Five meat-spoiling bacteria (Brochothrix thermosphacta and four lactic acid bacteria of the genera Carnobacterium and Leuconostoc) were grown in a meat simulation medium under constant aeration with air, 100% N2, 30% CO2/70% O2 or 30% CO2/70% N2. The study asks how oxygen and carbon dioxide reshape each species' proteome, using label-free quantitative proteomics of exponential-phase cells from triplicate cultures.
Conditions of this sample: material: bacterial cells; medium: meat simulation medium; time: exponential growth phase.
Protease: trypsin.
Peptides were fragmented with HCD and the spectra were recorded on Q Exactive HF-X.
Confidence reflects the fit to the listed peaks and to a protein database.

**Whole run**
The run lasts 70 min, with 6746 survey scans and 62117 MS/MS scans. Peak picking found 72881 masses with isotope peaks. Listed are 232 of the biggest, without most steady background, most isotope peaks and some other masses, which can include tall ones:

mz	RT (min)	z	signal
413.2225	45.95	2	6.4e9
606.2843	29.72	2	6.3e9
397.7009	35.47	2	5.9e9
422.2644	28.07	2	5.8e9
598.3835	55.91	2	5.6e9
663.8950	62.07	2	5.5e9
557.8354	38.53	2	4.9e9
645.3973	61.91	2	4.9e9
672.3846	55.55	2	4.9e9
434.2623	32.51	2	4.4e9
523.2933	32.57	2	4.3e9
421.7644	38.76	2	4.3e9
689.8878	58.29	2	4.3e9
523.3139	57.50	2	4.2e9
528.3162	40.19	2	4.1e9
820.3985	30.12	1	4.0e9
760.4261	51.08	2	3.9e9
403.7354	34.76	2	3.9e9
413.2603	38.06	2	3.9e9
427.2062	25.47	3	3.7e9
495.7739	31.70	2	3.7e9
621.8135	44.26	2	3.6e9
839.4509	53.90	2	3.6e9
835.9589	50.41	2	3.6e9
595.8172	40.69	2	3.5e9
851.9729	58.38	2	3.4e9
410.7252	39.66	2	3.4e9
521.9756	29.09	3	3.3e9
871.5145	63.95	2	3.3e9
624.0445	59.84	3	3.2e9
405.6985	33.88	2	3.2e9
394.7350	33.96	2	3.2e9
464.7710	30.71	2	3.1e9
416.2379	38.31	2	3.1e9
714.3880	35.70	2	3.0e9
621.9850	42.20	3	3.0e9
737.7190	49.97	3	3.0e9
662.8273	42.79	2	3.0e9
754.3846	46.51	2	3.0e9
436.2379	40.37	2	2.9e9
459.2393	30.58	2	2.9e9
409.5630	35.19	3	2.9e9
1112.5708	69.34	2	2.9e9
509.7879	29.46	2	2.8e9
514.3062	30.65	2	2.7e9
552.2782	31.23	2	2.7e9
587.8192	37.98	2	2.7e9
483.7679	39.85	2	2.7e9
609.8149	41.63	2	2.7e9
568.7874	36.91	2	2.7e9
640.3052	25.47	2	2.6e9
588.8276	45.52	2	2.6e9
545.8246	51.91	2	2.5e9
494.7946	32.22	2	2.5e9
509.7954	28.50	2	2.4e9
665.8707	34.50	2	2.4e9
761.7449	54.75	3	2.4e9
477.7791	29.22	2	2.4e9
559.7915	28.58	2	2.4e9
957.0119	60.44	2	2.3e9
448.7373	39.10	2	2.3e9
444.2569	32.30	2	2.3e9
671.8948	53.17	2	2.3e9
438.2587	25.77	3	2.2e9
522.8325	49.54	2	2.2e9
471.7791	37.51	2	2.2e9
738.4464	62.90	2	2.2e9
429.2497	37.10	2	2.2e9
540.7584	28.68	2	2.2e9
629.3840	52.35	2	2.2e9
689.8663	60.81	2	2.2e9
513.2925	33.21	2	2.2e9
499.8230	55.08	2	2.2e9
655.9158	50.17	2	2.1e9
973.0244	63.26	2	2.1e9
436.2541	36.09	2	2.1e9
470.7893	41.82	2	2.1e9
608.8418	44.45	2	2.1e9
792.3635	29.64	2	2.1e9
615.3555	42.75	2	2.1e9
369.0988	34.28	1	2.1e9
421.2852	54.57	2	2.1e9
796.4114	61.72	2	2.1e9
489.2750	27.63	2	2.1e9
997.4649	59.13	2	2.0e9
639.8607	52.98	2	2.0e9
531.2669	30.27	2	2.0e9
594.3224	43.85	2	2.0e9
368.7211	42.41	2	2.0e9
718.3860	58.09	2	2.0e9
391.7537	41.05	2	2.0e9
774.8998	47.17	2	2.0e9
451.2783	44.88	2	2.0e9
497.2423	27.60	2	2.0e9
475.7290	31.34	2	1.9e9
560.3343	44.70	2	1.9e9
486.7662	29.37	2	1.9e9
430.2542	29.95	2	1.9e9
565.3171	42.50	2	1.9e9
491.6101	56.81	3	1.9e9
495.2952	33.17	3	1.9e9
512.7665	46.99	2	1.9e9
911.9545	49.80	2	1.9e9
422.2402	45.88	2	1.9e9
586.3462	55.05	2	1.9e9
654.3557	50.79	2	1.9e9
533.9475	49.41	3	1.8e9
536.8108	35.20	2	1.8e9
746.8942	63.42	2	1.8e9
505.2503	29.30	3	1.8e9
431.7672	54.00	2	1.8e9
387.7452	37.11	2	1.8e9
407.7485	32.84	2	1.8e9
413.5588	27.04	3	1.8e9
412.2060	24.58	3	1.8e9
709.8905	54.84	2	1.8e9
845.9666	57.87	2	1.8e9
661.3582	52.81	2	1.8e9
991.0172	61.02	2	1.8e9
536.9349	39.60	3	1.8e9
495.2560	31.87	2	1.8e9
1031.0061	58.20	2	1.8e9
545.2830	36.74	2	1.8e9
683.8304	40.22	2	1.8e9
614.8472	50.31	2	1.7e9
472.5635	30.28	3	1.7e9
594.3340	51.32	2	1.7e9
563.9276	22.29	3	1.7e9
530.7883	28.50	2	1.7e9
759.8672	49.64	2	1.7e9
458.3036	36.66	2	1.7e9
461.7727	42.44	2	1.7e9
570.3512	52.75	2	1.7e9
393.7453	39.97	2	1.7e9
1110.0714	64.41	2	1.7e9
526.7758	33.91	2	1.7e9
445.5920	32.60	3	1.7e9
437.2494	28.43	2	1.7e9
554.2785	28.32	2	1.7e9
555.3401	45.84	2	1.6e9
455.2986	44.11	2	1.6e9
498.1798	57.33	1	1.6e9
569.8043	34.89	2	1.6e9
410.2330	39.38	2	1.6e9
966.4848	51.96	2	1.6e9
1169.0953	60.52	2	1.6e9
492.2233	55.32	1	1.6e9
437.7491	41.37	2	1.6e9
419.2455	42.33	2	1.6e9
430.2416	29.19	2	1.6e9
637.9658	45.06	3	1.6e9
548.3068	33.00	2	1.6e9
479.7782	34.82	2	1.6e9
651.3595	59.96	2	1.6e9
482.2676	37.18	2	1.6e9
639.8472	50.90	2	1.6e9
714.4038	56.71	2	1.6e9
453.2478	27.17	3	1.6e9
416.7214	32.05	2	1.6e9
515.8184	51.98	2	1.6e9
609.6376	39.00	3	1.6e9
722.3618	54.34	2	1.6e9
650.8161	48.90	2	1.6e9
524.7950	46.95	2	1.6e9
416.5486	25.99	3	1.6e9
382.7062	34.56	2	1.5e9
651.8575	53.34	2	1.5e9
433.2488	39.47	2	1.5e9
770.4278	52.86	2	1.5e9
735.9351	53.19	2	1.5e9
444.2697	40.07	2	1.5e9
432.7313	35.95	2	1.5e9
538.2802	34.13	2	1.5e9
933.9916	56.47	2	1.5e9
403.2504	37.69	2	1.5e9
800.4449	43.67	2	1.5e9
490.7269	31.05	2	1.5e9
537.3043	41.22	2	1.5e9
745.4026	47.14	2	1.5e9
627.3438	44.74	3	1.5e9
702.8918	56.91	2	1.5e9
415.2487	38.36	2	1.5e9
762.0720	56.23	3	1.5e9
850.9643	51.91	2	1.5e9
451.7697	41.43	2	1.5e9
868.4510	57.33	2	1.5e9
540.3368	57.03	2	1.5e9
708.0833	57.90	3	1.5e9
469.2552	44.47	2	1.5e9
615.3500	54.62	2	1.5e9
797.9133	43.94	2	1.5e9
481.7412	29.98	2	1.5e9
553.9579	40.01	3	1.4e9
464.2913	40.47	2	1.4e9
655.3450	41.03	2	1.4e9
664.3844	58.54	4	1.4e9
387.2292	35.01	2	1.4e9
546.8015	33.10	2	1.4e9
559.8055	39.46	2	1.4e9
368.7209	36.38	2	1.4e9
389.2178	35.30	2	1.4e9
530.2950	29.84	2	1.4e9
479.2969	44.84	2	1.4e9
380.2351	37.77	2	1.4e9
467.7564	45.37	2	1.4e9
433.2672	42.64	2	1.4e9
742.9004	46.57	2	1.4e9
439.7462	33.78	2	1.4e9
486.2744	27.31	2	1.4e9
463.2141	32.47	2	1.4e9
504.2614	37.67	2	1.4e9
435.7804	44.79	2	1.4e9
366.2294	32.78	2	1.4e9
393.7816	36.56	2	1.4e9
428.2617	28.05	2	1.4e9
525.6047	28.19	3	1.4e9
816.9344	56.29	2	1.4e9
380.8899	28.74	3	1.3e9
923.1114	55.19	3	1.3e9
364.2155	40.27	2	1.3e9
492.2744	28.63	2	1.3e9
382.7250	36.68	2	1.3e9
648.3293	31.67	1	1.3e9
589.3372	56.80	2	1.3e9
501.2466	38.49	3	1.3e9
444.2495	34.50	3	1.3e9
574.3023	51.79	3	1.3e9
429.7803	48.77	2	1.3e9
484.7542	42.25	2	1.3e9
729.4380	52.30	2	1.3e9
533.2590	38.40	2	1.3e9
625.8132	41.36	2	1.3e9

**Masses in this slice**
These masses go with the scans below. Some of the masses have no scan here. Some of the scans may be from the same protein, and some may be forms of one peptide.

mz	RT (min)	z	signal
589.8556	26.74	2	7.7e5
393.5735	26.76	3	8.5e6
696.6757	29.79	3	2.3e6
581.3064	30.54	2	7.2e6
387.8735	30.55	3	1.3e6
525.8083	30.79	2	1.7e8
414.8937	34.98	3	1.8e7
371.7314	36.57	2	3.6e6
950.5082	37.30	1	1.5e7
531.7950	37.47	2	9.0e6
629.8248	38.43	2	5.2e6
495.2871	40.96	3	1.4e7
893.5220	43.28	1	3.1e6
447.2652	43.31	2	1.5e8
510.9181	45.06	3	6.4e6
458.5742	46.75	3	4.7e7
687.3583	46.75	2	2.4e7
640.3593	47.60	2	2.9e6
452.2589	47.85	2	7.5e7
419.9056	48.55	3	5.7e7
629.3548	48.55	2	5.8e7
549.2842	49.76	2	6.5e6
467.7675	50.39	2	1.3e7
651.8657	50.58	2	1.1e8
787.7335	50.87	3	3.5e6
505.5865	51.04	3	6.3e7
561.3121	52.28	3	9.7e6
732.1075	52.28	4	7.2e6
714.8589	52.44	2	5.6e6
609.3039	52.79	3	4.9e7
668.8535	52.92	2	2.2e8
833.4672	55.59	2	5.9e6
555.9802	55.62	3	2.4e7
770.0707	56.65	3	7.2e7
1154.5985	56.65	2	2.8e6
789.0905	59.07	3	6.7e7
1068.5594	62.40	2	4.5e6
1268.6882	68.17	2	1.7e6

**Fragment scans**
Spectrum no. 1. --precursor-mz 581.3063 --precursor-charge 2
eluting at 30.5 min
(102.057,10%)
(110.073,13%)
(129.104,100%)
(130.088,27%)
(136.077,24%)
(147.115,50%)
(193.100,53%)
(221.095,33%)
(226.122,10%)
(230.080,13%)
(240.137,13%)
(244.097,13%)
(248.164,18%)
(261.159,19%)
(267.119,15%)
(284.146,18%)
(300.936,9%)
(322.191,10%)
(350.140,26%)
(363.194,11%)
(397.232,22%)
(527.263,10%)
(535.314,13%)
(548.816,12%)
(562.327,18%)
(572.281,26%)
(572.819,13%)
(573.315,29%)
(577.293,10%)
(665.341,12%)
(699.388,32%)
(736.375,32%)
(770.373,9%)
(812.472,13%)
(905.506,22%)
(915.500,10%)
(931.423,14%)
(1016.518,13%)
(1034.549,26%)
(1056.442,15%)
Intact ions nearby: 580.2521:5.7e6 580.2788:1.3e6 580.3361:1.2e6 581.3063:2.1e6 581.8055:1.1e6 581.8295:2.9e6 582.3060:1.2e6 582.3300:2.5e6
Sequence: GYEIHSTINK, almost certain, 99%
Assigned peaks: 147.115 is y1 | 261.159 is y2 | 562.327 is y5 | 699.388 is y6 | 812.472 is y7 | 221.095 is b2 | 350.140 is b3 | 129.104 is y1-H2O | 130.088 is y1-NH3 | 193.100 is a2 | 102.057 is E immonium | 110.073 is H immonium | 136.077 is Y immonium

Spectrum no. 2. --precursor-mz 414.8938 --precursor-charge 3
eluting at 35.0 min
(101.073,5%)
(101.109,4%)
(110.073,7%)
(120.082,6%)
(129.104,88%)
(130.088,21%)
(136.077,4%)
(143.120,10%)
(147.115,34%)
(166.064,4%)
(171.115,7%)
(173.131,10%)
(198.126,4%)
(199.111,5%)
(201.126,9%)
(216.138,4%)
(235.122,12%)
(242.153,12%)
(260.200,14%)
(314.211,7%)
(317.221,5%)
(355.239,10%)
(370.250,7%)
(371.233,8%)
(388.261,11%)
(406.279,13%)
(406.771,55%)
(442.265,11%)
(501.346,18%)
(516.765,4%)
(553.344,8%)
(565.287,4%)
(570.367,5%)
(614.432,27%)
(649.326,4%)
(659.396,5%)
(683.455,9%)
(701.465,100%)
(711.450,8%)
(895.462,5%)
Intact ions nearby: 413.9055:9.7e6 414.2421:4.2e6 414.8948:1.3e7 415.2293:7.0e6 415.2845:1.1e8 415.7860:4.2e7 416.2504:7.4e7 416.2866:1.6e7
Sequence: LPHFVSNETAK, almost certain, 99%
Assigned peaks: 147.115 is y1 | 649.326 is y6 | 895.462 is y8 | 516.765 is y9++ | 565.287 is y10++ | 129.104 is y1-H2O | 130.088 is y1-NH3 | 201.126 is y2-NH3 | 101.109 is K immonium | 110.073 is H immonium | 120.082 is F immonium

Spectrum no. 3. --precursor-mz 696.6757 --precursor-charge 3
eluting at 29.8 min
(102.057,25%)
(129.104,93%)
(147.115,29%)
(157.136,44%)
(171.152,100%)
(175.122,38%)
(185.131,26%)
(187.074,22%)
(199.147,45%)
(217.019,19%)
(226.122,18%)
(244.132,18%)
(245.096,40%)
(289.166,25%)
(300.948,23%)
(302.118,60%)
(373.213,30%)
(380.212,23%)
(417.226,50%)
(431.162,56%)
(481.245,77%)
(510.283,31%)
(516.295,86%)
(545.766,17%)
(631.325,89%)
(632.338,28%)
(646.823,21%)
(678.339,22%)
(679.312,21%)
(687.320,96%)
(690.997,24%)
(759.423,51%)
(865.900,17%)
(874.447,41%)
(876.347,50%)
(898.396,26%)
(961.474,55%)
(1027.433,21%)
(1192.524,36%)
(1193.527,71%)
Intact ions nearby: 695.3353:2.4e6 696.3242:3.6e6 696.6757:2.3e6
Sequence: KDSTLSTEEVTHDEASPNK, highly likely, 90%
Assigned peaks: 147.115 is y1 | 244.132 is b2 | 632.338 is b6 | 865.900 is b16++ | 129.104 is y1-H2O | 226.122 is b2-H2O | 690.997 is precursor-NH3+++ | 102.057 is E immonium

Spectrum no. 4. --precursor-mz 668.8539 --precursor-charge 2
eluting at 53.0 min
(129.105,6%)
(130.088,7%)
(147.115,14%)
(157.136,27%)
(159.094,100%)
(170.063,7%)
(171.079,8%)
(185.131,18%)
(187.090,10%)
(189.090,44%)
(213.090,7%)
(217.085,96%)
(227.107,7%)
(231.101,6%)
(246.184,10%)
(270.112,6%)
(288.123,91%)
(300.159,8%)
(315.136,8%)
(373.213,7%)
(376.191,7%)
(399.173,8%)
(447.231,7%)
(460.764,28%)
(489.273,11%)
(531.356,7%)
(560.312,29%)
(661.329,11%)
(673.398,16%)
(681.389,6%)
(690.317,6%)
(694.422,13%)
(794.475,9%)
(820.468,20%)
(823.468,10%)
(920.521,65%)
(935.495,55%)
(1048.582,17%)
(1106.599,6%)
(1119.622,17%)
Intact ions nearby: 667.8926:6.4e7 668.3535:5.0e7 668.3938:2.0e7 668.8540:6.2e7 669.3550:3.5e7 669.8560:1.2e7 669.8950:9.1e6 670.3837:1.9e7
Sequence: ETWPEYTGLIK, almost certain, 99%
Assigned peaks: 147.115 is y1 | 531.356 is y5 | 694.422 is y6 | 823.468 is y7 | 920.521 is y8 | 460.764 is y8++ | 1106.599 is y9 | 231.101 is b2 | 129.105 is y1-H2O | 130.088 is y1-NH3 | 213.090 is b2-H2O | 399.173 is b3-H2O | 661.329 is int. PEYTGL | 159.094 is W immonium
Probably co-isolated: SEAIDFIANEVK [z=2] - 217.085 is b2 | 246.184 is y2 | 288.123 is b3 | 489.273 is y4 | 560.312 is y5 | 673.398 is y6 | 820.468 is y7 | 935.495 is y8 | 1048.582 is y9 | 1119.622 is y10

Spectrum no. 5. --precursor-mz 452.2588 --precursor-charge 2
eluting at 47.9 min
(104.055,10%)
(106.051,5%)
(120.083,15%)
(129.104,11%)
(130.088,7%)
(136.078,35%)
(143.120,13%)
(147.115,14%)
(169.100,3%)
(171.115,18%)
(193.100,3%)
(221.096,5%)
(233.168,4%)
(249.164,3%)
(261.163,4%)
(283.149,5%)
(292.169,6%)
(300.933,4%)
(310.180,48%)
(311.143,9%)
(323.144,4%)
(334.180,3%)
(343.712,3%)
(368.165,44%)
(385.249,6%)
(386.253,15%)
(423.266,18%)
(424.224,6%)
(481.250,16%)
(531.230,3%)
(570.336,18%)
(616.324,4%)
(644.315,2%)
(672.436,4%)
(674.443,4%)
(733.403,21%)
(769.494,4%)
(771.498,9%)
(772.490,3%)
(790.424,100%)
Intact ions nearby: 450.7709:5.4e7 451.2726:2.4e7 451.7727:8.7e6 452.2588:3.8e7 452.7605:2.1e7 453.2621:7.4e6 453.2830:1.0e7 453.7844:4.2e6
Sequence: IGYFIYK, almost certain, 99%
Assigned peaks: 147.115 is y1 | 310.180 is y2 | 423.266 is y3 | 570.336 is y4 | 733.403 is y5 | 790.424 is y6 | 171.115 is b2 | 334.180 is b3 | 481.250 is b4 | 129.104 is y1-H2O | 130.088 is y1-NH3 | 292.169 is y2-H2O | 143.120 is a2 | 193.100 is int. GY-CO | 221.096 is int. GY | 233.168 is int. FI-CO | 261.163 is int. FI | 283.149 is int. YF-CO | 311.143 is int. YF | 368.165 is int. GYF | 120.083 is F immonium | 136.078 is Y immonium

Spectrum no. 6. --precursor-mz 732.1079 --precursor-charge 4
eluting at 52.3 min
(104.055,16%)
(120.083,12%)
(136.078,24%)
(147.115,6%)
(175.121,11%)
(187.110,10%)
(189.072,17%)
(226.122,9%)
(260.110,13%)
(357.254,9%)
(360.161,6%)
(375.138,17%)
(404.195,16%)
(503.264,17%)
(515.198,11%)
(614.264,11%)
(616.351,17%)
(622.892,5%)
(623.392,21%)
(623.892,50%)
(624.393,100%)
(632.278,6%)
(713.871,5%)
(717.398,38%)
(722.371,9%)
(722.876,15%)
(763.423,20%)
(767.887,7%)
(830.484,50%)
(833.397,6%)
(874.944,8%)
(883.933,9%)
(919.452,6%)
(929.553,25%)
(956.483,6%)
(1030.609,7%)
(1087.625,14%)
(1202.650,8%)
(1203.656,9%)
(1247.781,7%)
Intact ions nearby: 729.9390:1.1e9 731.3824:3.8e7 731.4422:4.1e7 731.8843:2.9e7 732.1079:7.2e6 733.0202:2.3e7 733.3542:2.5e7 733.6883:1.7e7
Sequence: QSLENFMYYNENDLIRPVNGQHDK isolated at M+1, about even, 45%; or other, about even, 55%
Assigned peaks: 147.115 is y1 | 874.944 is y15++ | 956.483 is y16++ | 104.055 is M immonium | 120.083 is F immonium | 136.078 is Y immonium

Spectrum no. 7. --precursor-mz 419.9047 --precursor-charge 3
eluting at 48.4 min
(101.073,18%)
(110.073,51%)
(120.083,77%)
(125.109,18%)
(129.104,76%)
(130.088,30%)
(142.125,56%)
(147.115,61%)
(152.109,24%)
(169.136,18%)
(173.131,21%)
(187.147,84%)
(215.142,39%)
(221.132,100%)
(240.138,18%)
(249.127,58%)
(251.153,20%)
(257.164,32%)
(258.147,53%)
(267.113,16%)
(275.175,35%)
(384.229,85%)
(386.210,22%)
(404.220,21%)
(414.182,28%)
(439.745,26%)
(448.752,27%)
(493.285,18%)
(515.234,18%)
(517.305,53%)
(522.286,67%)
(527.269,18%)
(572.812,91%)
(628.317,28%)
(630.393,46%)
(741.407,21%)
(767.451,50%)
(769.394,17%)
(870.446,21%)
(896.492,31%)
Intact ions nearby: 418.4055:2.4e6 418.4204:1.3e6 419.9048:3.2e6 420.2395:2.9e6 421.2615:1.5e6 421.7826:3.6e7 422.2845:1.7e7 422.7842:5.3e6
Sequence: LTFEHLLEQK, almost certain, 99%
Assigned peaks: 147.115 is y1 | 275.175 is y2 | 404.220 is y3 | 517.305 is y4 | 630.393 is y5 | 767.451 is y6 | 384.229 is y6++ | 896.492 is y7 | 448.752 is y7++ | 522.286 is y8++ | 572.812 is y9++ | 215.142 is b2 | 628.317 is b5 | 741.407 is b6 | 129.104 is y1-H2O | 130.088 is y1-NH3 | 257.164 is y2-H2O | 258.147 is y2-NH3 | 386.210 is y3-H2O | 439.745 is y7-H2O++ | 187.147 is a2 | 221.132 is int. TF-CO | 249.127 is int. TF | 251.153 is int. HL | 267.113 is int. EH | 414.182 is int. FEH | 493.285 is int. EHLL | 515.234 is int. TFEH | 527.269 is int. FEHL | 101.073 is Q immonium | 110.073 is H immonium | 120.083 is F immonium

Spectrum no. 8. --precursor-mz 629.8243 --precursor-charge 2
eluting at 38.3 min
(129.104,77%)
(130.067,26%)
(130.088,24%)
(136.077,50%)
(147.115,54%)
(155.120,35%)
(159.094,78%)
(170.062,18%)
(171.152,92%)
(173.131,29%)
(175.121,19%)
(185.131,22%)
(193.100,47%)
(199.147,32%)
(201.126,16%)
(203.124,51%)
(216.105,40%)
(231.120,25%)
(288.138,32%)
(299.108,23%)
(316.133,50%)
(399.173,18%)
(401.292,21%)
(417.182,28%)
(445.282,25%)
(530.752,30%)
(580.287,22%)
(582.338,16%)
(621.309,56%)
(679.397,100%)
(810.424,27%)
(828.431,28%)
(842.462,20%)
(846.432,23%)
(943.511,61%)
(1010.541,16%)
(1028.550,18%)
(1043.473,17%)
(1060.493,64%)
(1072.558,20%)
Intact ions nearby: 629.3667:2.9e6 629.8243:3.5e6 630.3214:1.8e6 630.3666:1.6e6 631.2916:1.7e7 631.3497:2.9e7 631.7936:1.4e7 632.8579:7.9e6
Sequence: none found

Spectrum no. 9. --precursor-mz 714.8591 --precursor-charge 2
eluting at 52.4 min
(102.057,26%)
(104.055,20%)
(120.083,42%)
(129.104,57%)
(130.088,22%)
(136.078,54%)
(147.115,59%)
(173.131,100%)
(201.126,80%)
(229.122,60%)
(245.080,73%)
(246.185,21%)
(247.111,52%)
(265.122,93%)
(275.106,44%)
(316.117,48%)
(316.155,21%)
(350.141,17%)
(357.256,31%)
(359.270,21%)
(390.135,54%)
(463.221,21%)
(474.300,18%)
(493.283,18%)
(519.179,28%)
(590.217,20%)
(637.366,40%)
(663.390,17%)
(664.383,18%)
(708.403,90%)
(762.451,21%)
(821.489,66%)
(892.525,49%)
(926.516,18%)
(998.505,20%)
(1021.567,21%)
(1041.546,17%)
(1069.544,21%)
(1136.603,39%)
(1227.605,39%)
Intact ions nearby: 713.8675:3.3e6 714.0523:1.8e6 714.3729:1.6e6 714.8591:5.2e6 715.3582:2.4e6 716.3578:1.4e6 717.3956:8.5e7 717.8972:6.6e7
Sequence: EYDEALAYDLVK, almost certain, 99%
Assigned peaks: 147.115 is y1 | 246.185 is y2 | 359.270 is y3 | 474.300 is y4 | 637.366 is y5 | 708.403 is y6 | 821.489 is y7 | 892.525 is y8 | 1021.567 is y9 | 1136.603 is y10 | 129.104 is y1-H2O | 130.088 is y1-NH3 | 275.106 is b2-H2O | 390.135 is b3-H2O | 519.179 is b4-H2O | 590.217 is b5-H2O | 102.057 is a1 | 265.122 is a2 | 201.126 is int. DL-CO | 229.122 is int. DL | 245.080 is int. DE | 316.117 is int. DEA | 350.141 is int. AYD | 136.078 is Y immonium

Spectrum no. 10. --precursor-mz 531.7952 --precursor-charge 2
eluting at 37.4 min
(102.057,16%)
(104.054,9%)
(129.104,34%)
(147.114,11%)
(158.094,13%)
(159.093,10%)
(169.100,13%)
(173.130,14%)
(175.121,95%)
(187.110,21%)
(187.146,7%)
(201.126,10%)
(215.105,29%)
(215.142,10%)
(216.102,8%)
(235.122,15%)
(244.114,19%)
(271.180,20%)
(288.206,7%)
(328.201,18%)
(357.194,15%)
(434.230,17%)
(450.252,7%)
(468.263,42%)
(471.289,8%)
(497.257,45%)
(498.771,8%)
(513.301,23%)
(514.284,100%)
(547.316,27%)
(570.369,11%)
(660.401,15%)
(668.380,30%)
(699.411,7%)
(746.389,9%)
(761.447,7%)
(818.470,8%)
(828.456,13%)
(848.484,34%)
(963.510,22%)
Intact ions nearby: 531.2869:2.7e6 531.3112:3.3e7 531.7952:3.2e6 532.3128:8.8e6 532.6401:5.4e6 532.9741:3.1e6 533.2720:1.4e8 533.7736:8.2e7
Sequence: VDSTILGTEK, almost certain, 99%
Assigned peaks: 147.114 is y1 | 434.230 is y4 | 547.316 is y5 | 660.401 is y6 | 761.447 is y7 | 848.484 is y8 | 963.510 is y9 | 215.105 is b2 | 129.104 is y1-H2O | 187.110 is a2 | 102.057 is E immonium
Probably co-isolated: KLGATVEEVSLPHSK [z=3] - 468.263 is y4 | 570.369 is b6 | 668.380 is y6 | 699.411 is b7 | 828.456 is b8

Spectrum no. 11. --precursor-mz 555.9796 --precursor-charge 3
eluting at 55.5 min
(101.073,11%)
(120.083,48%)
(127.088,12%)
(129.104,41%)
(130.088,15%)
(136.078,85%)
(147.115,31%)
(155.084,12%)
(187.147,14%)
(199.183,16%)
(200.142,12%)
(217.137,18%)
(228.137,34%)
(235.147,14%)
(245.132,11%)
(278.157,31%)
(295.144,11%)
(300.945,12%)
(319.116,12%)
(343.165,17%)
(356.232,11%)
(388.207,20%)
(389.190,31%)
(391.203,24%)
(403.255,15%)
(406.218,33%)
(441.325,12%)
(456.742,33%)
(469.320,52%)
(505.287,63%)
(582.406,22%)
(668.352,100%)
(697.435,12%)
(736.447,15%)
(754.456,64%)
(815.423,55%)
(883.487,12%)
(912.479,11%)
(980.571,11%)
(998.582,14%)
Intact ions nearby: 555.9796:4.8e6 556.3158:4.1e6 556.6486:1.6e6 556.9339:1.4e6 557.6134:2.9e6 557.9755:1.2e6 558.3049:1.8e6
Sequence: KLNILDGPFYVQMK, almost certain, 99%
Assigned peaks: 147.115 is y1 | 278.157 is y2 | 406.218 is y3 | 505.287 is y4 | 668.352 is y5 | 815.423 is y6 | 912.479 is y7 | 456.742 is y7++ | 356.232 is b3 | 469.320 is b4 | 582.406 is b5 | 697.435 is b6 | 754.456 is b7 | 998.582 is b9 | 129.104 is y1-H2O | 130.088 is y1-NH3 | 388.207 is y3-H2O | 389.190 is y3-NH3 | 736.447 is b7-H2O | 980.571 is b9-H2O | 441.325 is a4 | 127.088 is int. GP-CO | 155.084 is int. GP | 200.142 is int. LN-CO | 217.137 is int. PF-CO | 228.137 is int. LN | 245.132 is int. PF | 391.203 is int. YVQ | 101.073 is Q immonium | 120.083 is F immonium | 136.078 is Y immonium

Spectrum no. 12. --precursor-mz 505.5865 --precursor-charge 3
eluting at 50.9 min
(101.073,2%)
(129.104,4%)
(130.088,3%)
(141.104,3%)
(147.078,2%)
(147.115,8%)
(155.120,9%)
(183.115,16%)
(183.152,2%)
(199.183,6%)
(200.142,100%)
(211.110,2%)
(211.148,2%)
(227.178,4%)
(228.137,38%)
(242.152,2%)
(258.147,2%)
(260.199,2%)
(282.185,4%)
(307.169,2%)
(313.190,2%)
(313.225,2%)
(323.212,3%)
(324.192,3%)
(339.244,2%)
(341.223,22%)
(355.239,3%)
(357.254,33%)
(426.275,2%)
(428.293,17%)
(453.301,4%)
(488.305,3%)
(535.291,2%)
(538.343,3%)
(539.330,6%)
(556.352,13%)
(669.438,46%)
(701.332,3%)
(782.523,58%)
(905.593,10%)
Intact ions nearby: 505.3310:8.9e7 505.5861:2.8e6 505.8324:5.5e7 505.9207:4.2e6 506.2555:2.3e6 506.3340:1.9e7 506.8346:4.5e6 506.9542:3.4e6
Sequence: LDGC[Carbamidomethyl]HMWNLLQK, highly likely, 90%
Assigned peaks: 147.115 is y1 | 535.291 is y8++ | 701.332 is y11++ | 129.104 is y1-H2O | 130.088 is y1-NH3 | 211.110 is b2-H2O | 258.147 is a3

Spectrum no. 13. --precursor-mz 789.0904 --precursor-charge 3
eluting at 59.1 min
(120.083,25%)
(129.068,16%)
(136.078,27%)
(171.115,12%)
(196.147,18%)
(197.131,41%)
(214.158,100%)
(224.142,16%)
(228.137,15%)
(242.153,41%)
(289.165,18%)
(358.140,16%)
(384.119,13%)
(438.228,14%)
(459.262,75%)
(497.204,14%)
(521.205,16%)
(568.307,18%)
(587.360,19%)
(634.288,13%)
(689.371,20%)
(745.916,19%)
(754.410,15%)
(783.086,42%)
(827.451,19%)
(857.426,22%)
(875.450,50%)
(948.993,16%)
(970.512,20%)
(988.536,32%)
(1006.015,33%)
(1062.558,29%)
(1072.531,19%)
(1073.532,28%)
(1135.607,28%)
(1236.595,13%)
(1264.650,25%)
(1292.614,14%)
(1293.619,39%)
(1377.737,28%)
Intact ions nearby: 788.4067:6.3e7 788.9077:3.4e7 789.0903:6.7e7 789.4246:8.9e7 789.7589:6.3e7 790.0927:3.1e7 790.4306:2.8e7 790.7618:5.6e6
Sequence: QIINDQYILEFIC[Carbamidomethyl]QKPNTK, almost certain, 99%
Assigned peaks: 459.262 is y4 | 587.360 is y5 | 875.450 is y7 | 438.228 is y7++ | 988.536 is y8 | 1135.607 is y9 | 568.307 is y9++ | 1264.650 is y10 | 1377.737 is y11 | 689.371 is y11++ | 745.916 is y12++ | 827.451 is y13++ | 948.993 is y15++ | 1006.015 is y16++ | 1062.558 is y17++ | 242.153 is b2 | 224.142 is b2-H2O | 857.426 is b7-H2O | 970.512 is b8-H2O | 214.158 is a2 | 783.086 is precursor-H2O+++ | 228.137 is int. IN | 358.140 is int. NDQ | 521.205 is int. NDQY | 120.083 is F immonium | 136.078 is Y immonium

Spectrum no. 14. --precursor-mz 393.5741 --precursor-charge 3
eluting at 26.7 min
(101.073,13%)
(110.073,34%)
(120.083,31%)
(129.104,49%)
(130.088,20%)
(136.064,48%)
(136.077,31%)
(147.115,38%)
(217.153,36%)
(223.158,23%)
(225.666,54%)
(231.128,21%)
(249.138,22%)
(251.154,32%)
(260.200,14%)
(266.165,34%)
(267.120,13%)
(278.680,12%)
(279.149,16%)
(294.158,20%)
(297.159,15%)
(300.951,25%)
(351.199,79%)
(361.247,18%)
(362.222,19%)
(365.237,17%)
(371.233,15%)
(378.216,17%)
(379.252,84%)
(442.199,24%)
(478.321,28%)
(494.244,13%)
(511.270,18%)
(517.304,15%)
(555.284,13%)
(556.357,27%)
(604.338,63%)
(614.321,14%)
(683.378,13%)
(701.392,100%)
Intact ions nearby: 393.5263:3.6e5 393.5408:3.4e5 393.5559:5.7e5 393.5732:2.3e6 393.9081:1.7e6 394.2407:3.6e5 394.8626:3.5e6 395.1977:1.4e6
Sequence: KHIVPSEQLK, almost certain, 99%
Assigned peaks: 147.115 is y1 | 260.200 is y2 | 517.304 is y4 | 604.338 is y5 | 701.392 is y6 | 351.199 is y6++ | 266.165 is b2 | 379.252 is b3 | 478.321 is b4 | 129.104 is y1-H2O | 130.088 is y1-NH3 | 371.233 is y3-NH3 | 294.158 is y5-NH3++ | 683.378 is y6-H2O | 249.138 is b2-NH3 | 362.222 is b3-NH3 | 223.158 is int. HI-CO | 251.154 is int. HI | 442.199 is int. PSEQ | 555.284 is int. PSEQL | 101.073 is Q immonium | 110.073 is H immonium

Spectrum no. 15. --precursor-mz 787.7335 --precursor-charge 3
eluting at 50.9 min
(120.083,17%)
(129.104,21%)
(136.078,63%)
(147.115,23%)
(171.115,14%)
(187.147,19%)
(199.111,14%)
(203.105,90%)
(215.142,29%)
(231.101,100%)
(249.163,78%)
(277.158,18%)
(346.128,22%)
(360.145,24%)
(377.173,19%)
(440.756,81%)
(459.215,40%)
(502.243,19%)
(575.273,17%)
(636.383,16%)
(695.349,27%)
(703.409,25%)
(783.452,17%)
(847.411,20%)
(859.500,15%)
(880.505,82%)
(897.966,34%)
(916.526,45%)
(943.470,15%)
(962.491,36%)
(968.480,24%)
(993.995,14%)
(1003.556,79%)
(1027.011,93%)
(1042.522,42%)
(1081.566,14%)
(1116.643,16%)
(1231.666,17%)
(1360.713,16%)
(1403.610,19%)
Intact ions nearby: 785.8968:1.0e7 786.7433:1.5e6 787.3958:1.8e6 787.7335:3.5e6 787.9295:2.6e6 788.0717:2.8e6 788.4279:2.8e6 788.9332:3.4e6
Sequence: YLPTATNYHFALGANSSELYK isolated at M+1, highly likely, 90%
Assigned peaks: 147.115 is y1 | 968.480 is y9 | 1081.566 is y10 | 943.470 is y17++ | 993.995 is y18++ | 1042.522 is y19++ | 695.349 is y19+++ | 277.158 is b2 | 129.104 is y1-H2O | 249.163 is a2 | 120.083 is F immonium | 136.078 is Y immonium

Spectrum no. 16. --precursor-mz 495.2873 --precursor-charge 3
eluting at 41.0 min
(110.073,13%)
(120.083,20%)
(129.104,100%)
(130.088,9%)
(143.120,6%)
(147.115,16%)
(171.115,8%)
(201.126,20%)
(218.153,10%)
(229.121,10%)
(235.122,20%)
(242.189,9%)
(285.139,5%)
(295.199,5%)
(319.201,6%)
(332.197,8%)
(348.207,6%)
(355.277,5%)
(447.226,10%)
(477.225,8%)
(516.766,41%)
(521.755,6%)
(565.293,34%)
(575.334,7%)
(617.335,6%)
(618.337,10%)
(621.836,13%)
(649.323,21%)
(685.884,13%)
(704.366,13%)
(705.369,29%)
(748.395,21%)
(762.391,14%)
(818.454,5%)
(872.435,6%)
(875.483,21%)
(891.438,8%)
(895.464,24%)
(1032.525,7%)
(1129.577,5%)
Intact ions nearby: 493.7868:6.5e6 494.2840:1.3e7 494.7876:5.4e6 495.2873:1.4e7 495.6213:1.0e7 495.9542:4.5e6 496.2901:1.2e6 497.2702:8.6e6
Relative to scan 2, this peptide measures about 241.18 Da heavier. Recurring here: that scan's y1, y6, y8, y9++ and y10++.
Sequence: LKLPHFVSNETAK, almost certain, 99%
Assigned peaks: 147.115 is y1 | 218.153 is y2 | 319.201 is y3 | 649.323 is y6 | 748.395 is y7 | 895.464 is y8 | 1032.525 is y9 | 516.766 is y9++ | 1129.577 is y10 | 565.293 is y10++ | 621.836 is y11++ | 685.884 is y12++ | 242.189 is b2 | 355.277 is b3 | 295.199 is b5++ | 129.104 is y1-H2O | 130.088 is y1-NH3 | 201.126 is y2-NH3 | 235.122 is int. PH | 285.139 is int. HF | 348.207 is int. LPH | 110.073 is H immonium | 120.083 is F immonium

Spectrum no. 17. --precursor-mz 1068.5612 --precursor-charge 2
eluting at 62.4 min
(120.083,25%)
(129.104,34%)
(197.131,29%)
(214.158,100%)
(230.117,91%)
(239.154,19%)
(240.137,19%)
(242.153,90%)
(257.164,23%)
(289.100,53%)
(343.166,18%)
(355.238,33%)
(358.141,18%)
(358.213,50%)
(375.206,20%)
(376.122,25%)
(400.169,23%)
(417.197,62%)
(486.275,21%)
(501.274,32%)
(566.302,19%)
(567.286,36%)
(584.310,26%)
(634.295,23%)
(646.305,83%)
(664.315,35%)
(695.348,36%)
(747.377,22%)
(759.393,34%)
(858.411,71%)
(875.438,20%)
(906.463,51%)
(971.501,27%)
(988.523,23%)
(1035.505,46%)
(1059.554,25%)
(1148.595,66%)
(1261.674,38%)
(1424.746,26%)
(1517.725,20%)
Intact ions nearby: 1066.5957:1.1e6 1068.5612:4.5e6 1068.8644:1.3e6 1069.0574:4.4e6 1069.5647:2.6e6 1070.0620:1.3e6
Compared with scan 13, this peptide measures about 229.14 Da lighter. The peaks in common include scan 13's b2. Moved by the same mass: scan 13's y4 to 230.117 (y2 here), y5 to 358.213 (y3 here), y7 to 646.305 (y5 here), y8 to 759.393 (y6 here), y9 to 906.463 (y7 here).
Sequence: QIINDQYILEFIC[Carbamidomethyl]QKPN, almost certain, 99%
Assigned peaks: 230.117 is y2 | 358.213 is y3 | 486.275 is y4 | 646.305 is y5 | 759.393 is y6 | 906.463 is y7 | 1035.505 is y8 | 1148.595 is y9 | 1261.674 is y10 | 1424.746 is y11 | 242.153 is b2 | 355.238 is b3 | 584.310 is b5 | 875.438 is b7 | 988.523 is b8 | 566.302 is b5-H2O | 567.286 is b5-NH3 | 695.348 is b6-NH3 | 858.411 is b7-NH3 | 971.501 is b8-NH3 | 214.158 is a2 | 1059.554 is precursor-H2O++ | 257.164 is int. QK | 289.100 is int. C[Carbamidomethyl]Q | 343.166 is int. IND | 358.141 is int. NDQ | 417.197 is int. C[Carbamidomethyl]QK | 120.083 is F immonium

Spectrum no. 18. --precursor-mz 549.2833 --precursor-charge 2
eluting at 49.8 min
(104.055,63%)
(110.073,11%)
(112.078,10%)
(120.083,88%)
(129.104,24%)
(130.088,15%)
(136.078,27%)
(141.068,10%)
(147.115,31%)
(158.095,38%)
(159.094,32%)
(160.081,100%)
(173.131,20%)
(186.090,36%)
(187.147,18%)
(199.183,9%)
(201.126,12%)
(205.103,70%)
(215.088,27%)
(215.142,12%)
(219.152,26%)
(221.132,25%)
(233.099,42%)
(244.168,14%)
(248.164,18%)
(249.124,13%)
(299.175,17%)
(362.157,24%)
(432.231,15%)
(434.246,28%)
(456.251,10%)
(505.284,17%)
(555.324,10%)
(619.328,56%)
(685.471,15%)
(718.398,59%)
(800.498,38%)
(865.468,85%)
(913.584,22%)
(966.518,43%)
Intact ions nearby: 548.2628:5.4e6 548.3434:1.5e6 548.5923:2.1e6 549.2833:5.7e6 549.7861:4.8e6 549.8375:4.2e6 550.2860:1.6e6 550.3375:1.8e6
Sequence: MTFVNAWTK, almost certain, 99%
Assigned peaks: 147.115 is y1 | 248.164 is y2 | 434.246 is y3 | 505.284 is y4 | 619.328 is y5 | 718.398 is y6 | 865.468 is y7 | 966.518 is y8 | 233.099 is b2 | 129.104 is y1-H2O | 130.088 is y1-NH3 | 215.088 is b2-H2O | 362.157 is b3-H2O | 205.103 is a2 | 221.132 is int. TF-CO | 249.124 is int. TF | 432.231 is int. FVNA | 104.055 is M immonium | 120.083 is F immonium | 159.094 is W immonium
Probably co-isolated: NAIDGGILVVK [z=2] - 186.090 is b2 | 299.175 is b3 | 685.471 is y7 | 800.498 is y8 | 913.584 is y9

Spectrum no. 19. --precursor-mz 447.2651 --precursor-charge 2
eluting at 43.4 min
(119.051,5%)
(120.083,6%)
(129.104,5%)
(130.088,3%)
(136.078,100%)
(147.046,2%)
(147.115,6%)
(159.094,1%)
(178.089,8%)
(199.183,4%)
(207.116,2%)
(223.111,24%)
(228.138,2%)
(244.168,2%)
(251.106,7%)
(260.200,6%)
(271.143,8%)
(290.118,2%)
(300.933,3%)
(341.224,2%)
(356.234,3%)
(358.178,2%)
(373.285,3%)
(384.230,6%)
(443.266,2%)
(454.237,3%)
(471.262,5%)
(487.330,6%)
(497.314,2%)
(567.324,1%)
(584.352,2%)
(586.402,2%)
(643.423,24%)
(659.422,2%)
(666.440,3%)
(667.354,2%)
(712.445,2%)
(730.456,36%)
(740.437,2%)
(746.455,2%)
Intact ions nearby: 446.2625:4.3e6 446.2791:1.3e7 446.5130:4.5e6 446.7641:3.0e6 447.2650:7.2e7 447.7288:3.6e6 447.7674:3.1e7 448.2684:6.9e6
Sequence: YSGVNLLK, almost certain, 99%
Assigned peaks: 147.115 is y1 | 260.200 is y2 | 373.285 is y3 | 487.330 is y4 | 244.168 is y4++ | 586.402 is y5 | 643.423 is y6 | 730.456 is y7 | 251.106 is b2 | 129.104 is y1-H2O | 130.088 is y1-NH3 | 712.445 is y7-H2O | 290.118 is b3-H2O | 223.111 is a2 | 228.138 is int. NL | 271.143 is int. GVN | 341.224 is int. NLL | 358.178 is int. SGVN | 384.230 is int. GVNL | 136.078 is Y immonium

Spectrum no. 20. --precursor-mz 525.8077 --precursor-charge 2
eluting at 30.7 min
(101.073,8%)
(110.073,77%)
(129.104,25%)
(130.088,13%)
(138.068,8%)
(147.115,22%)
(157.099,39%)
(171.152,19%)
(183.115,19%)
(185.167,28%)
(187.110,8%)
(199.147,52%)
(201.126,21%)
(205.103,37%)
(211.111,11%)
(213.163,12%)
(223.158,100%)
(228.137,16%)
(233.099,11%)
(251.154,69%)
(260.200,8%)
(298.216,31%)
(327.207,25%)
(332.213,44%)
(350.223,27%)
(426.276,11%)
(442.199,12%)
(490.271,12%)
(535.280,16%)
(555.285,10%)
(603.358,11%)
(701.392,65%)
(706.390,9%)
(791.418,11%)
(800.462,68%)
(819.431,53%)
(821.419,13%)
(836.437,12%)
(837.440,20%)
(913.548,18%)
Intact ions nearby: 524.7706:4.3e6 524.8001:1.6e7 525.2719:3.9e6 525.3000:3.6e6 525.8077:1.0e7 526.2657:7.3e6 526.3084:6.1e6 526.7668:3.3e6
Compared with scan 14, this peptide measures about 128.10 Da lighter. The peaks in common include that scan's y1, y2 and y6. Shifted by that mass: that scan's b3 to 251.154 (b2 here), b4 to 350.223 (b3 here).
Sequence: HIVPSEQLK, almost certain, 99%
Assigned peaks: 147.115 is y1 | 260.200 is y2 | 701.392 is y6 | 800.462 is y7 | 913.548 is y8 | 251.154 is b2 | 350.223 is b3 | 791.418 is b7 | 129.104 is y1-H2O | 130.088 is y1-NH3 | 332.213 is b3-H2O | 223.158 is a2 | 185.167 is int. IV-CO | 213.163 is int. IV | 442.199 is int. PSEQ | 555.285 is int. PSEQL | 101.073 is Q immonium | 110.073 is H immonium

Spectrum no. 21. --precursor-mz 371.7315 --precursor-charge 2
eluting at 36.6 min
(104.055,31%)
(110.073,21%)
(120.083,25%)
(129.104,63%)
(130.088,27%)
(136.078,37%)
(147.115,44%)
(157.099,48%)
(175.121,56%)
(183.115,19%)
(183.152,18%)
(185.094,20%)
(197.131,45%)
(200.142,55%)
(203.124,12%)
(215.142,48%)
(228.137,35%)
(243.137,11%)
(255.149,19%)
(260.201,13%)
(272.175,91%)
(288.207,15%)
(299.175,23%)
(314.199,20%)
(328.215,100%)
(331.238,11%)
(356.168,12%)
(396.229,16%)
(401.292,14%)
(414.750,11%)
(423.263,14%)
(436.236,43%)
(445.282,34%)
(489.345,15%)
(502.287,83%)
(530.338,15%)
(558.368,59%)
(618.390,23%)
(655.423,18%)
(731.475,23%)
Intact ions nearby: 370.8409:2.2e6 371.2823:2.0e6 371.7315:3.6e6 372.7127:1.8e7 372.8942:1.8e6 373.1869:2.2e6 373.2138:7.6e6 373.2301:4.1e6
Sequence: SPLNALK, almost certain, 99%
Assigned peaks: 147.115 is y1 | 260.201 is y2 | 331.238 is y3 | 445.282 is y4 | 558.368 is y5 | 655.423 is y6 | 328.215 is y6++ | 185.094 is b2 | 129.104 is y1-H2O | 130.088 is y1-NH3 | 157.099 is a2 | 299.175 is int. LNA | 396.229 is int. PLNA

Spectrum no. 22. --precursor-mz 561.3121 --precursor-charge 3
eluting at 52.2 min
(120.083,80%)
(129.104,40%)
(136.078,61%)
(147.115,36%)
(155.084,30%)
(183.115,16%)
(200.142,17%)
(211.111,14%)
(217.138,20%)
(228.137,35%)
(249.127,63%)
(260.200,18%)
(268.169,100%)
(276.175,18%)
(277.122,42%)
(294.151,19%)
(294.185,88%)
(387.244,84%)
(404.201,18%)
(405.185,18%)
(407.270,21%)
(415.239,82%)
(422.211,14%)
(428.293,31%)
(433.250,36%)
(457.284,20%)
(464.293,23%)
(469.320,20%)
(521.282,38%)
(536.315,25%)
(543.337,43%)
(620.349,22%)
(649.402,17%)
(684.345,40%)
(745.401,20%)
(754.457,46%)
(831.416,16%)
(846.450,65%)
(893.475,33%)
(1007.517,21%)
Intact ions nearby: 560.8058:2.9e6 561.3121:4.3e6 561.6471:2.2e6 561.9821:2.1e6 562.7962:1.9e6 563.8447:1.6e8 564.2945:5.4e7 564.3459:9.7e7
Against scan 11, this peptide measures about 16.00 Da heavier. Shared peaks include scan 11's b4, b7 and y1. Shifted by that mass: scan 11's y2 to 294.151, y3 to 422.211, y4 to 521.282, y5 to 684.345, y6 to 831.416.
Sequence: KLNILDGPFYVQM[Oxidation]K, almost certain, 99%
Assigned peaks: 147.115 is y1 | 294.151 is y2 | 422.211 is y3 | 521.282 is y4 | 684.345 is y5 | 831.416 is y6 | 469.320 is b4 | 754.457 is b7 | 129.104 is y1-H2O | 277.122 is y2-NH3 | 404.201 is y3-H2O | 405.185 is y3-NH3 | 457.284 is y4-CH4SO | 620.349 is y5-CH4SO | 120.083 is F immonium | 136.078 is Y immonium

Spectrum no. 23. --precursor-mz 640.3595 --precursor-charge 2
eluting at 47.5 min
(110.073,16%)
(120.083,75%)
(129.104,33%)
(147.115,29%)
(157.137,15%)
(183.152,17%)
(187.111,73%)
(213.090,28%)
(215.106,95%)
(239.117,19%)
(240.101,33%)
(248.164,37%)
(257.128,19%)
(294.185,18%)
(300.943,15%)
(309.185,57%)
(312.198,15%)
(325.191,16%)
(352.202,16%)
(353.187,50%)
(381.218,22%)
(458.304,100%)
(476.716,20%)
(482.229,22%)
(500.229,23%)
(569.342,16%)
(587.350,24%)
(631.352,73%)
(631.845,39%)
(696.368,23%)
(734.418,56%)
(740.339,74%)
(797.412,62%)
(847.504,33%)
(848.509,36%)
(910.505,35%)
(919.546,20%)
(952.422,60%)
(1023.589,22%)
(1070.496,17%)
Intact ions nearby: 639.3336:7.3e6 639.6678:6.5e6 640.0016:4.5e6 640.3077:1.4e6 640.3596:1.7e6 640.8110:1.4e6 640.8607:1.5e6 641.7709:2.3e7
Sequence: QQLLTSEVSFK, almost certain, 99%
Assigned peaks: 147.115 is y1 | 294.185 is y2 | 381.218 is y3 | 696.368 is y6 | 797.412 is y7 | 910.505 is y8 | 1023.589 is y9 | 257.128 is b2 | 129.104 is y1-H2O | 239.117 is b2-H2O | 240.101 is b2-NH3 | 352.202 is b3-H2O | 353.187 is b3-NH3 | 631.352 is precursor-H2O++ | 631.845 is precursor-NH3++ | 120.083 is F immonium
Probably co-isolated: LTHQSMDNAALFEPITK [z=3] - 248.164 is y2 | 458.304 is y4 | 587.350 is y5 | 734.418 is y6 | 847.504 is y7

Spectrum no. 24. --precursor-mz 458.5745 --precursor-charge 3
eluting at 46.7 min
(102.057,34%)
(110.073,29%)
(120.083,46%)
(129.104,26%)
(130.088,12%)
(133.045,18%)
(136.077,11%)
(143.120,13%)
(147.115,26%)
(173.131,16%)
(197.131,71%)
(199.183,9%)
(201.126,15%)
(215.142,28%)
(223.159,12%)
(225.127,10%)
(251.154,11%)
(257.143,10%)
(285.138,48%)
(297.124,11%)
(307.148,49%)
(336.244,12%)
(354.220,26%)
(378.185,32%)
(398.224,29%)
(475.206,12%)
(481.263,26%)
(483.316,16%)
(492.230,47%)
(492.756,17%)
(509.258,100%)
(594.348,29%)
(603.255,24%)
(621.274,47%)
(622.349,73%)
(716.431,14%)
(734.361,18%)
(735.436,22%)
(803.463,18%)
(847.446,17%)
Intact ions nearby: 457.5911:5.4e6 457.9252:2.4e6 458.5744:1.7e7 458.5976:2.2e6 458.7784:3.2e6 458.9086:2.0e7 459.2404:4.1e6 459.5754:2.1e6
Sequence: ELFHIIENAC[Carbamidomethyl]K, almost certain, 99%
Assigned peaks: 147.115 is y1 | 307.148 is y2 | 378.185 is y3 | 492.230 is y4 | 621.274 is y5 | 734.361 is y6 | 847.446 is y7 | 492.756 is y8++ | 129.104 is y1-H2O | 130.088 is y1-NH3 | 475.206 is y4-NH3 | 225.127 is b2-H2O | 509.258 is b4-H2O | 622.349 is b5-H2O | 735.436 is b6-H2O | 102.057 is a1 | 215.142 is a2 | 223.159 is int. HI-CO | 251.154 is int. HI | 257.143 is int. FH-CO | 285.138 is int. FH | 398.224 is int. LFH | 110.073 is H immonium | 120.083 is F immonium | 133.045 is C(cam) immonium

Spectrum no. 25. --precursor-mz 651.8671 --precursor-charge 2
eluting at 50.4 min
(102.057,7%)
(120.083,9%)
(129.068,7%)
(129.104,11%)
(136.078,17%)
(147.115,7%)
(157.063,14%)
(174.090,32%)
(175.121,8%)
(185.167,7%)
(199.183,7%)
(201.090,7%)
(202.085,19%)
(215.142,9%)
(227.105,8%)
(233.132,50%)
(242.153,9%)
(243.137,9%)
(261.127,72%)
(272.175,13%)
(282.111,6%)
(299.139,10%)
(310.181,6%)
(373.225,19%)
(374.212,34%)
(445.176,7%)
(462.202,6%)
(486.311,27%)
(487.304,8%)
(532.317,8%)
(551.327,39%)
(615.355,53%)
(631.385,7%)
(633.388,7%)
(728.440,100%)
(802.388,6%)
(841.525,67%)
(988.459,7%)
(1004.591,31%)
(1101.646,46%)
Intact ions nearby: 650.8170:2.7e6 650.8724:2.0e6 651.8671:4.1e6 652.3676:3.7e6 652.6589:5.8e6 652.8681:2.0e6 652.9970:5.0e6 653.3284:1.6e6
Sequence: NSPYIIEITPR, almost certain, 99%
Assigned peaks: 175.121 is y1 | 272.175 is y2 | 373.225 is y3 | 486.311 is y4 | 615.355 is y5 | 728.440 is y6 | 841.525 is y7 | 1004.591 is y8 | 1101.646 is y9 | 551.327 is y9++ | 202.085 is b2 | 299.139 is b3 | 462.202 is b4 | 282.111 is b3-NH3 | 445.176 is b4-NH3 | 174.090 is a2 | 215.142 is int. IT | 233.132 is int. PY-CO | 243.137 is int. IE | 261.127 is int. PY | 374.212 is int. PYI | 102.057 is E immonium | 136.078 is Y immonium

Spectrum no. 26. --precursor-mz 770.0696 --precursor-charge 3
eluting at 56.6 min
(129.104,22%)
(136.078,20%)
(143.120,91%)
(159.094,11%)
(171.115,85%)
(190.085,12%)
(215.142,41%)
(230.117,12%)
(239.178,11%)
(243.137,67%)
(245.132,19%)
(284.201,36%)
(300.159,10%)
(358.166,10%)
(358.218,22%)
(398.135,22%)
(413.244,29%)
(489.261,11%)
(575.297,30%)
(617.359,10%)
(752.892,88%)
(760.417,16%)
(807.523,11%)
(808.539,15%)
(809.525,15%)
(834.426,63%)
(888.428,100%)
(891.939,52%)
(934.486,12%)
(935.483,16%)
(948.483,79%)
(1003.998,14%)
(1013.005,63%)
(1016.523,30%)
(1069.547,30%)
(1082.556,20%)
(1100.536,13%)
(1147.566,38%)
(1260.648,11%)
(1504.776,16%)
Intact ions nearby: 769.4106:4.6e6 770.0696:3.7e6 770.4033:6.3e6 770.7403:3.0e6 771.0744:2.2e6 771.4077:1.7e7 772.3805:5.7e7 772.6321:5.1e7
Sequence: AVIELDYPFIMKPTDSQGQR, almost certain, 99%
Assigned peaks: 575.297 is y5 | 888.428 is y8 | 1016.523 is y9 | 1147.566 is y10 | 1260.648 is y11 | 1504.776 is y13 | 752.892 is y13++ | 834.426 is y14++ | 891.939 is y15++ | 948.483 is y16++ | 1013.005 is y17++ | 1069.547 is y18++ | 171.115 is b2 | 284.201 is b3 | 413.244 is b4 | 1003.998 is y17-H2O++ | 143.120 is a2 | 215.142 is int. IE-CO | 243.137 is int. IE | 245.132 is int. PF | 358.166 is int. ELD | 358.218 is int. PFI | 489.261 is int. PFIM | 617.359 is int. PFIMK | 136.078 is Y immonium

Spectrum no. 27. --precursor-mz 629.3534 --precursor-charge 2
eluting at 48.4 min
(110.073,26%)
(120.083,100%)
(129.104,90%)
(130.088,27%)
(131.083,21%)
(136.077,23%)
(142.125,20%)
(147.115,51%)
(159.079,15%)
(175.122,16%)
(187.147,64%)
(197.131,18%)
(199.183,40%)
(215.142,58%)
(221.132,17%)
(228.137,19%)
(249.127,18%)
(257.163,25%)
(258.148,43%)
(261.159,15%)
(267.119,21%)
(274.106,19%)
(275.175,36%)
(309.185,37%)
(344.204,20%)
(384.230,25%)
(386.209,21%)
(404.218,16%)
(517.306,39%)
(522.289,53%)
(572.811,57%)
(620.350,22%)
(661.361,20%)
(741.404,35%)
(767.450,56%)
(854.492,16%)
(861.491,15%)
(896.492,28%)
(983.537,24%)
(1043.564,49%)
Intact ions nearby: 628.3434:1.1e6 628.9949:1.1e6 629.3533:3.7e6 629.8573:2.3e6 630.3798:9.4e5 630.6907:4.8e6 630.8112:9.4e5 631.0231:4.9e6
Same neutral mass as scan 7, in a different charge state and at about the same time. Shared peaks include that scan's y2, y3, y4, y6, y6++, y7, y8++ and y9++.
Sequence: LTFEHLLEQK, almost certain, 99%
Assigned peaks: 147.115 is y1 | 275.175 is y2 | 404.218 is y3 | 517.306 is y4 | 767.450 is y6 | 384.230 is y6++ | 896.492 is y7 | 1043.564 is y8 | 522.289 is y8++ | 572.811 is y9++ | 215.142 is b2 | 741.404 is b6 | 854.492 is b7 | 983.537 is b8 | 129.104 is y1-H2O | 130.088 is y1-NH3 | 257.163 is y2-H2O | 258.148 is y2-NH3 | 386.209 is y3-H2O | 197.131 is b2-H2O | 344.204 is b3-H2O | 187.147 is a2 | 620.350 is precursor-H2O++ | 221.132 is int. TF-CO | 249.127 is int. TF | 110.073 is H immonium | 120.083 is F immonium

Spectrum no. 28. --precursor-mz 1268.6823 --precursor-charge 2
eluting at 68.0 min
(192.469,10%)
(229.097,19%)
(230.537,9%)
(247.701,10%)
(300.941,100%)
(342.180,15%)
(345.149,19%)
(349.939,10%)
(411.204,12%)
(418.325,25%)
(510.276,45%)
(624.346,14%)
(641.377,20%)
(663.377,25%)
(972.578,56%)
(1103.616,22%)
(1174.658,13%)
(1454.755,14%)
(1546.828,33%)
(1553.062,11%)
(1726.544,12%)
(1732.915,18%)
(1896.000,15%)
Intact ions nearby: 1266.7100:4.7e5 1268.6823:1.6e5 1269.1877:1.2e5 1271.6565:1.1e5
Sequence: NNISVIYSVGSDLAMPIVTSISQK, highly likely, 90%
Assigned peaks: 663.377 is y6 | 972.578 is y9 | 1103.616 is y10 | 1174.658 is y11 | 1546.828 is y15 | 1732.915 is y17 | 1896.000 is y18 | 229.097 is b2 | 342.180 is b3 | 641.377 is b6 | 411.204 is b4-H2O | 510.276 is b5-H2O | 624.346 is b6-NH3

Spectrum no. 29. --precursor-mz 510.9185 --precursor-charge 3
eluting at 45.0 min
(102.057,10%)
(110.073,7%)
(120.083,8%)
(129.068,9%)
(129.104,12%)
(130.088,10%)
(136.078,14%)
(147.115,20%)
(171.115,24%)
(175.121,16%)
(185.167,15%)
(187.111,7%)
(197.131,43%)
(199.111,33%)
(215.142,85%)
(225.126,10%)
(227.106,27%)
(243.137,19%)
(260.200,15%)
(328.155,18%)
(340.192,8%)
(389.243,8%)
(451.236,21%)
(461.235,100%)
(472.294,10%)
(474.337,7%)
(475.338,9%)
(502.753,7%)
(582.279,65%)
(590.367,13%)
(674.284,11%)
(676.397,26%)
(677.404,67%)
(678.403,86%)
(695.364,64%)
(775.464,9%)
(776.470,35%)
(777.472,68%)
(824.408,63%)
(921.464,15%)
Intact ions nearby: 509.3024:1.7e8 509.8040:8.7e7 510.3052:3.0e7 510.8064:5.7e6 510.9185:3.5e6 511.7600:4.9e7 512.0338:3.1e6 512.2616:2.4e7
Sequence: LDGC[Carbamidomethyl]HM[Oxidation]WNLLQK, about even, 60%; or other, about even, 40%
Assigned peaks: 147.115 is y1 | 130.088 is y1-NH3 | 110.073 is H immonium

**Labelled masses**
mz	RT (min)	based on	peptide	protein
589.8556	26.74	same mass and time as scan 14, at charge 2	KHIVPSEQLK	Carbamoyl-phosphate synthase small subunit (A0A5F0MX12)
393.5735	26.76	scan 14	KHIVPSEQLK	Carbamoyl-phosphate synthase small subunit (A0A5F0MX12)
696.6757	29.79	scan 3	KDSTLSTEEVTHDEASPNK	Uncharacterized protein (A0A7Z8CWR6)
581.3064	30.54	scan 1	GYEIHSTINK	Uncharacterized protein (A0A7Z8CWR6)
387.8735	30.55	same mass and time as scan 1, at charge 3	GYEIHSTINK	Uncharacterized protein (A0A7Z8CWR6)
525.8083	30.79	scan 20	HIVPSEQLK	Carbamoyl-phosphate synthase small subunit (A0A5F0MX12)
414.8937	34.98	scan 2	LPHFVSNETAK	Carbamoyl-phosphate synthase small subunit (A0A5F0MX12)
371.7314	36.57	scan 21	SPLNALK	Uncharacterized protein (A0A7Z8CWR6)
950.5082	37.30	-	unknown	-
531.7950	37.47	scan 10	VDSTILGTEK	Uncharacterized protein (A0A7Z8CWR6)
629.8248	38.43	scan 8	unknown	-
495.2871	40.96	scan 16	LKLPHFVSNETAK	Carbamoyl-phosphate synthase small subunit (A0A5F0MX12)
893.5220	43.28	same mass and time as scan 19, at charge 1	YSGVNLLK	Carbamoyl-phosphate synthase small subunit (A0A5F0MX12)
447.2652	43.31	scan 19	YSGVNLLK	Carbamoyl-phosphate synthase small subunit (A0A5F0MX12)
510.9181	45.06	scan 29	LDGC[Carbamidomethyl]HM[Oxidation]WNLLQK (uncertain)	Carbamoyl-phosphate synthase small subunit (A0A5F0MX12), if the peptide is right
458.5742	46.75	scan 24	ELFHIIENAC[Carbamidomethyl]K	Carbamoyl-phosphate synthase small subunit (A0A5F0MX12)
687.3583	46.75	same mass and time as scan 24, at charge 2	ELFHIIENAC[Carbamidomethyl]K	Carbamoyl-phosphate synthase small subunit (A0A5F0MX12)
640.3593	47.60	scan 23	QQLLTSEVSFK	Uncharacterized protein (A0A7Z8CWR6)
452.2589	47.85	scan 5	IGYFIYK	Carbamoyl-phosphate synthase small subunit (A0A5F0MX12)
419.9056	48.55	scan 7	LTFEHLLEQK	Carbamoyl-phosphate synthase small subunit (A0A5F0MX12)
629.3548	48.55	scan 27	LTFEHLLEQK	Carbamoyl-phosphate synthase small subunit (A0A5F0MX12)
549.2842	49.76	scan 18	MTFVNAWTK	Uncharacterized protein (A0A7Z8CWR6)
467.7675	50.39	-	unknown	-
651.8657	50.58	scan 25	NSPYIIEITPR	Carbamoyl-phosphate synthase small subunit (A0A5F0MX12)
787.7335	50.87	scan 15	YLPTATNYHFALGANSSELYK isolated at M+1	Uncharacterized protein (A0A7Z8CWR6)
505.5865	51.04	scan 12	LDGC[Carbamidomethyl]HMWNLLQK	Carbamoyl-phosphate synthase small subunit (A0A5F0MX12)
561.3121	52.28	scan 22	KLNILDGPFYVQM[Oxidation]K	Carbamoyl-phosphate synthase small subunit (A0A5F0MX12)
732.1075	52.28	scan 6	QSLENFMYYNENDLIRPVNGQHDK isolated at M+1 (only a guess)	Carbamoyl-phosphate synthase small subunit (A0A5F0MX12), if the peptide is right
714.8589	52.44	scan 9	EYDEALAYDLVK	Uncharacterized protein (A0A7Z8CWR6)
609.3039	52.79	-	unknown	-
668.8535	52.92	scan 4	ETWPEYTGLIK	Carbamoyl-phosphate synthase small subunit (A0A5F0MX12)
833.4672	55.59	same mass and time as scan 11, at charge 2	KLNILDGPFYVQMK	Carbamoyl-phosphate synthase small subunit (A0A5F0MX12)
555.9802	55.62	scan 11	KLNILDGPFYVQMK	Carbamoyl-phosphate synthase small subunit (A0A5F0MX12)
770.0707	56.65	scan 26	AVIELDYPFIMKPTDSQGQR	Carbamoyl-phosphate synthase small subunit (A0A5F0MX12)
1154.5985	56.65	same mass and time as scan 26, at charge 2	AVIELDYPFIMKPTDSQGQR	Carbamoyl-phosphate synthase small subunit (A0A5F0MX12)
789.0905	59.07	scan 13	QIINDQYILEFIC[Carbamidomethyl]QKPNTK	Carbamoyl-phosphate synthase small subunit (A0A5F0MX12)
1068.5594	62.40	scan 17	QIINDQYILEFIC[Carbamidomethyl]QKPN	Carbamoyl-phosphate synthase small subunit (A0A5F0MX12)
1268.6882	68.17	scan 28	NNISVIYSVGSDLAMPIVTSISQK	Carbamoyl-phosphate synthase small subunit (A0A5F0MX12)

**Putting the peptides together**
- Scans 1, 3, 9, 10, 15, 18, 21 and 23: 8 peptides of Uncharacterized protein (CKN69_12795, A0A7Z8CWR6). These scans cover residues 43-77, 249-259, 372-383, 449-458, 794-803 and 850-870 of its 945 residues.
- Scans 2, 4, 5, 7, 11, 12, 13, 14, 16, 17, 19, 20, 22, 24, 25, 26, 27 and 28: 16 peptides of Carbamoyl-phosphate synthase small subunit (CKN69_01940, A0A5F0MX12). These scans cover residues 50-86, 116-135, 193-213, 219-243, 247-287, 295-313 and 349-355 of its 356 residues. Scans 6 and 29 may belong here too.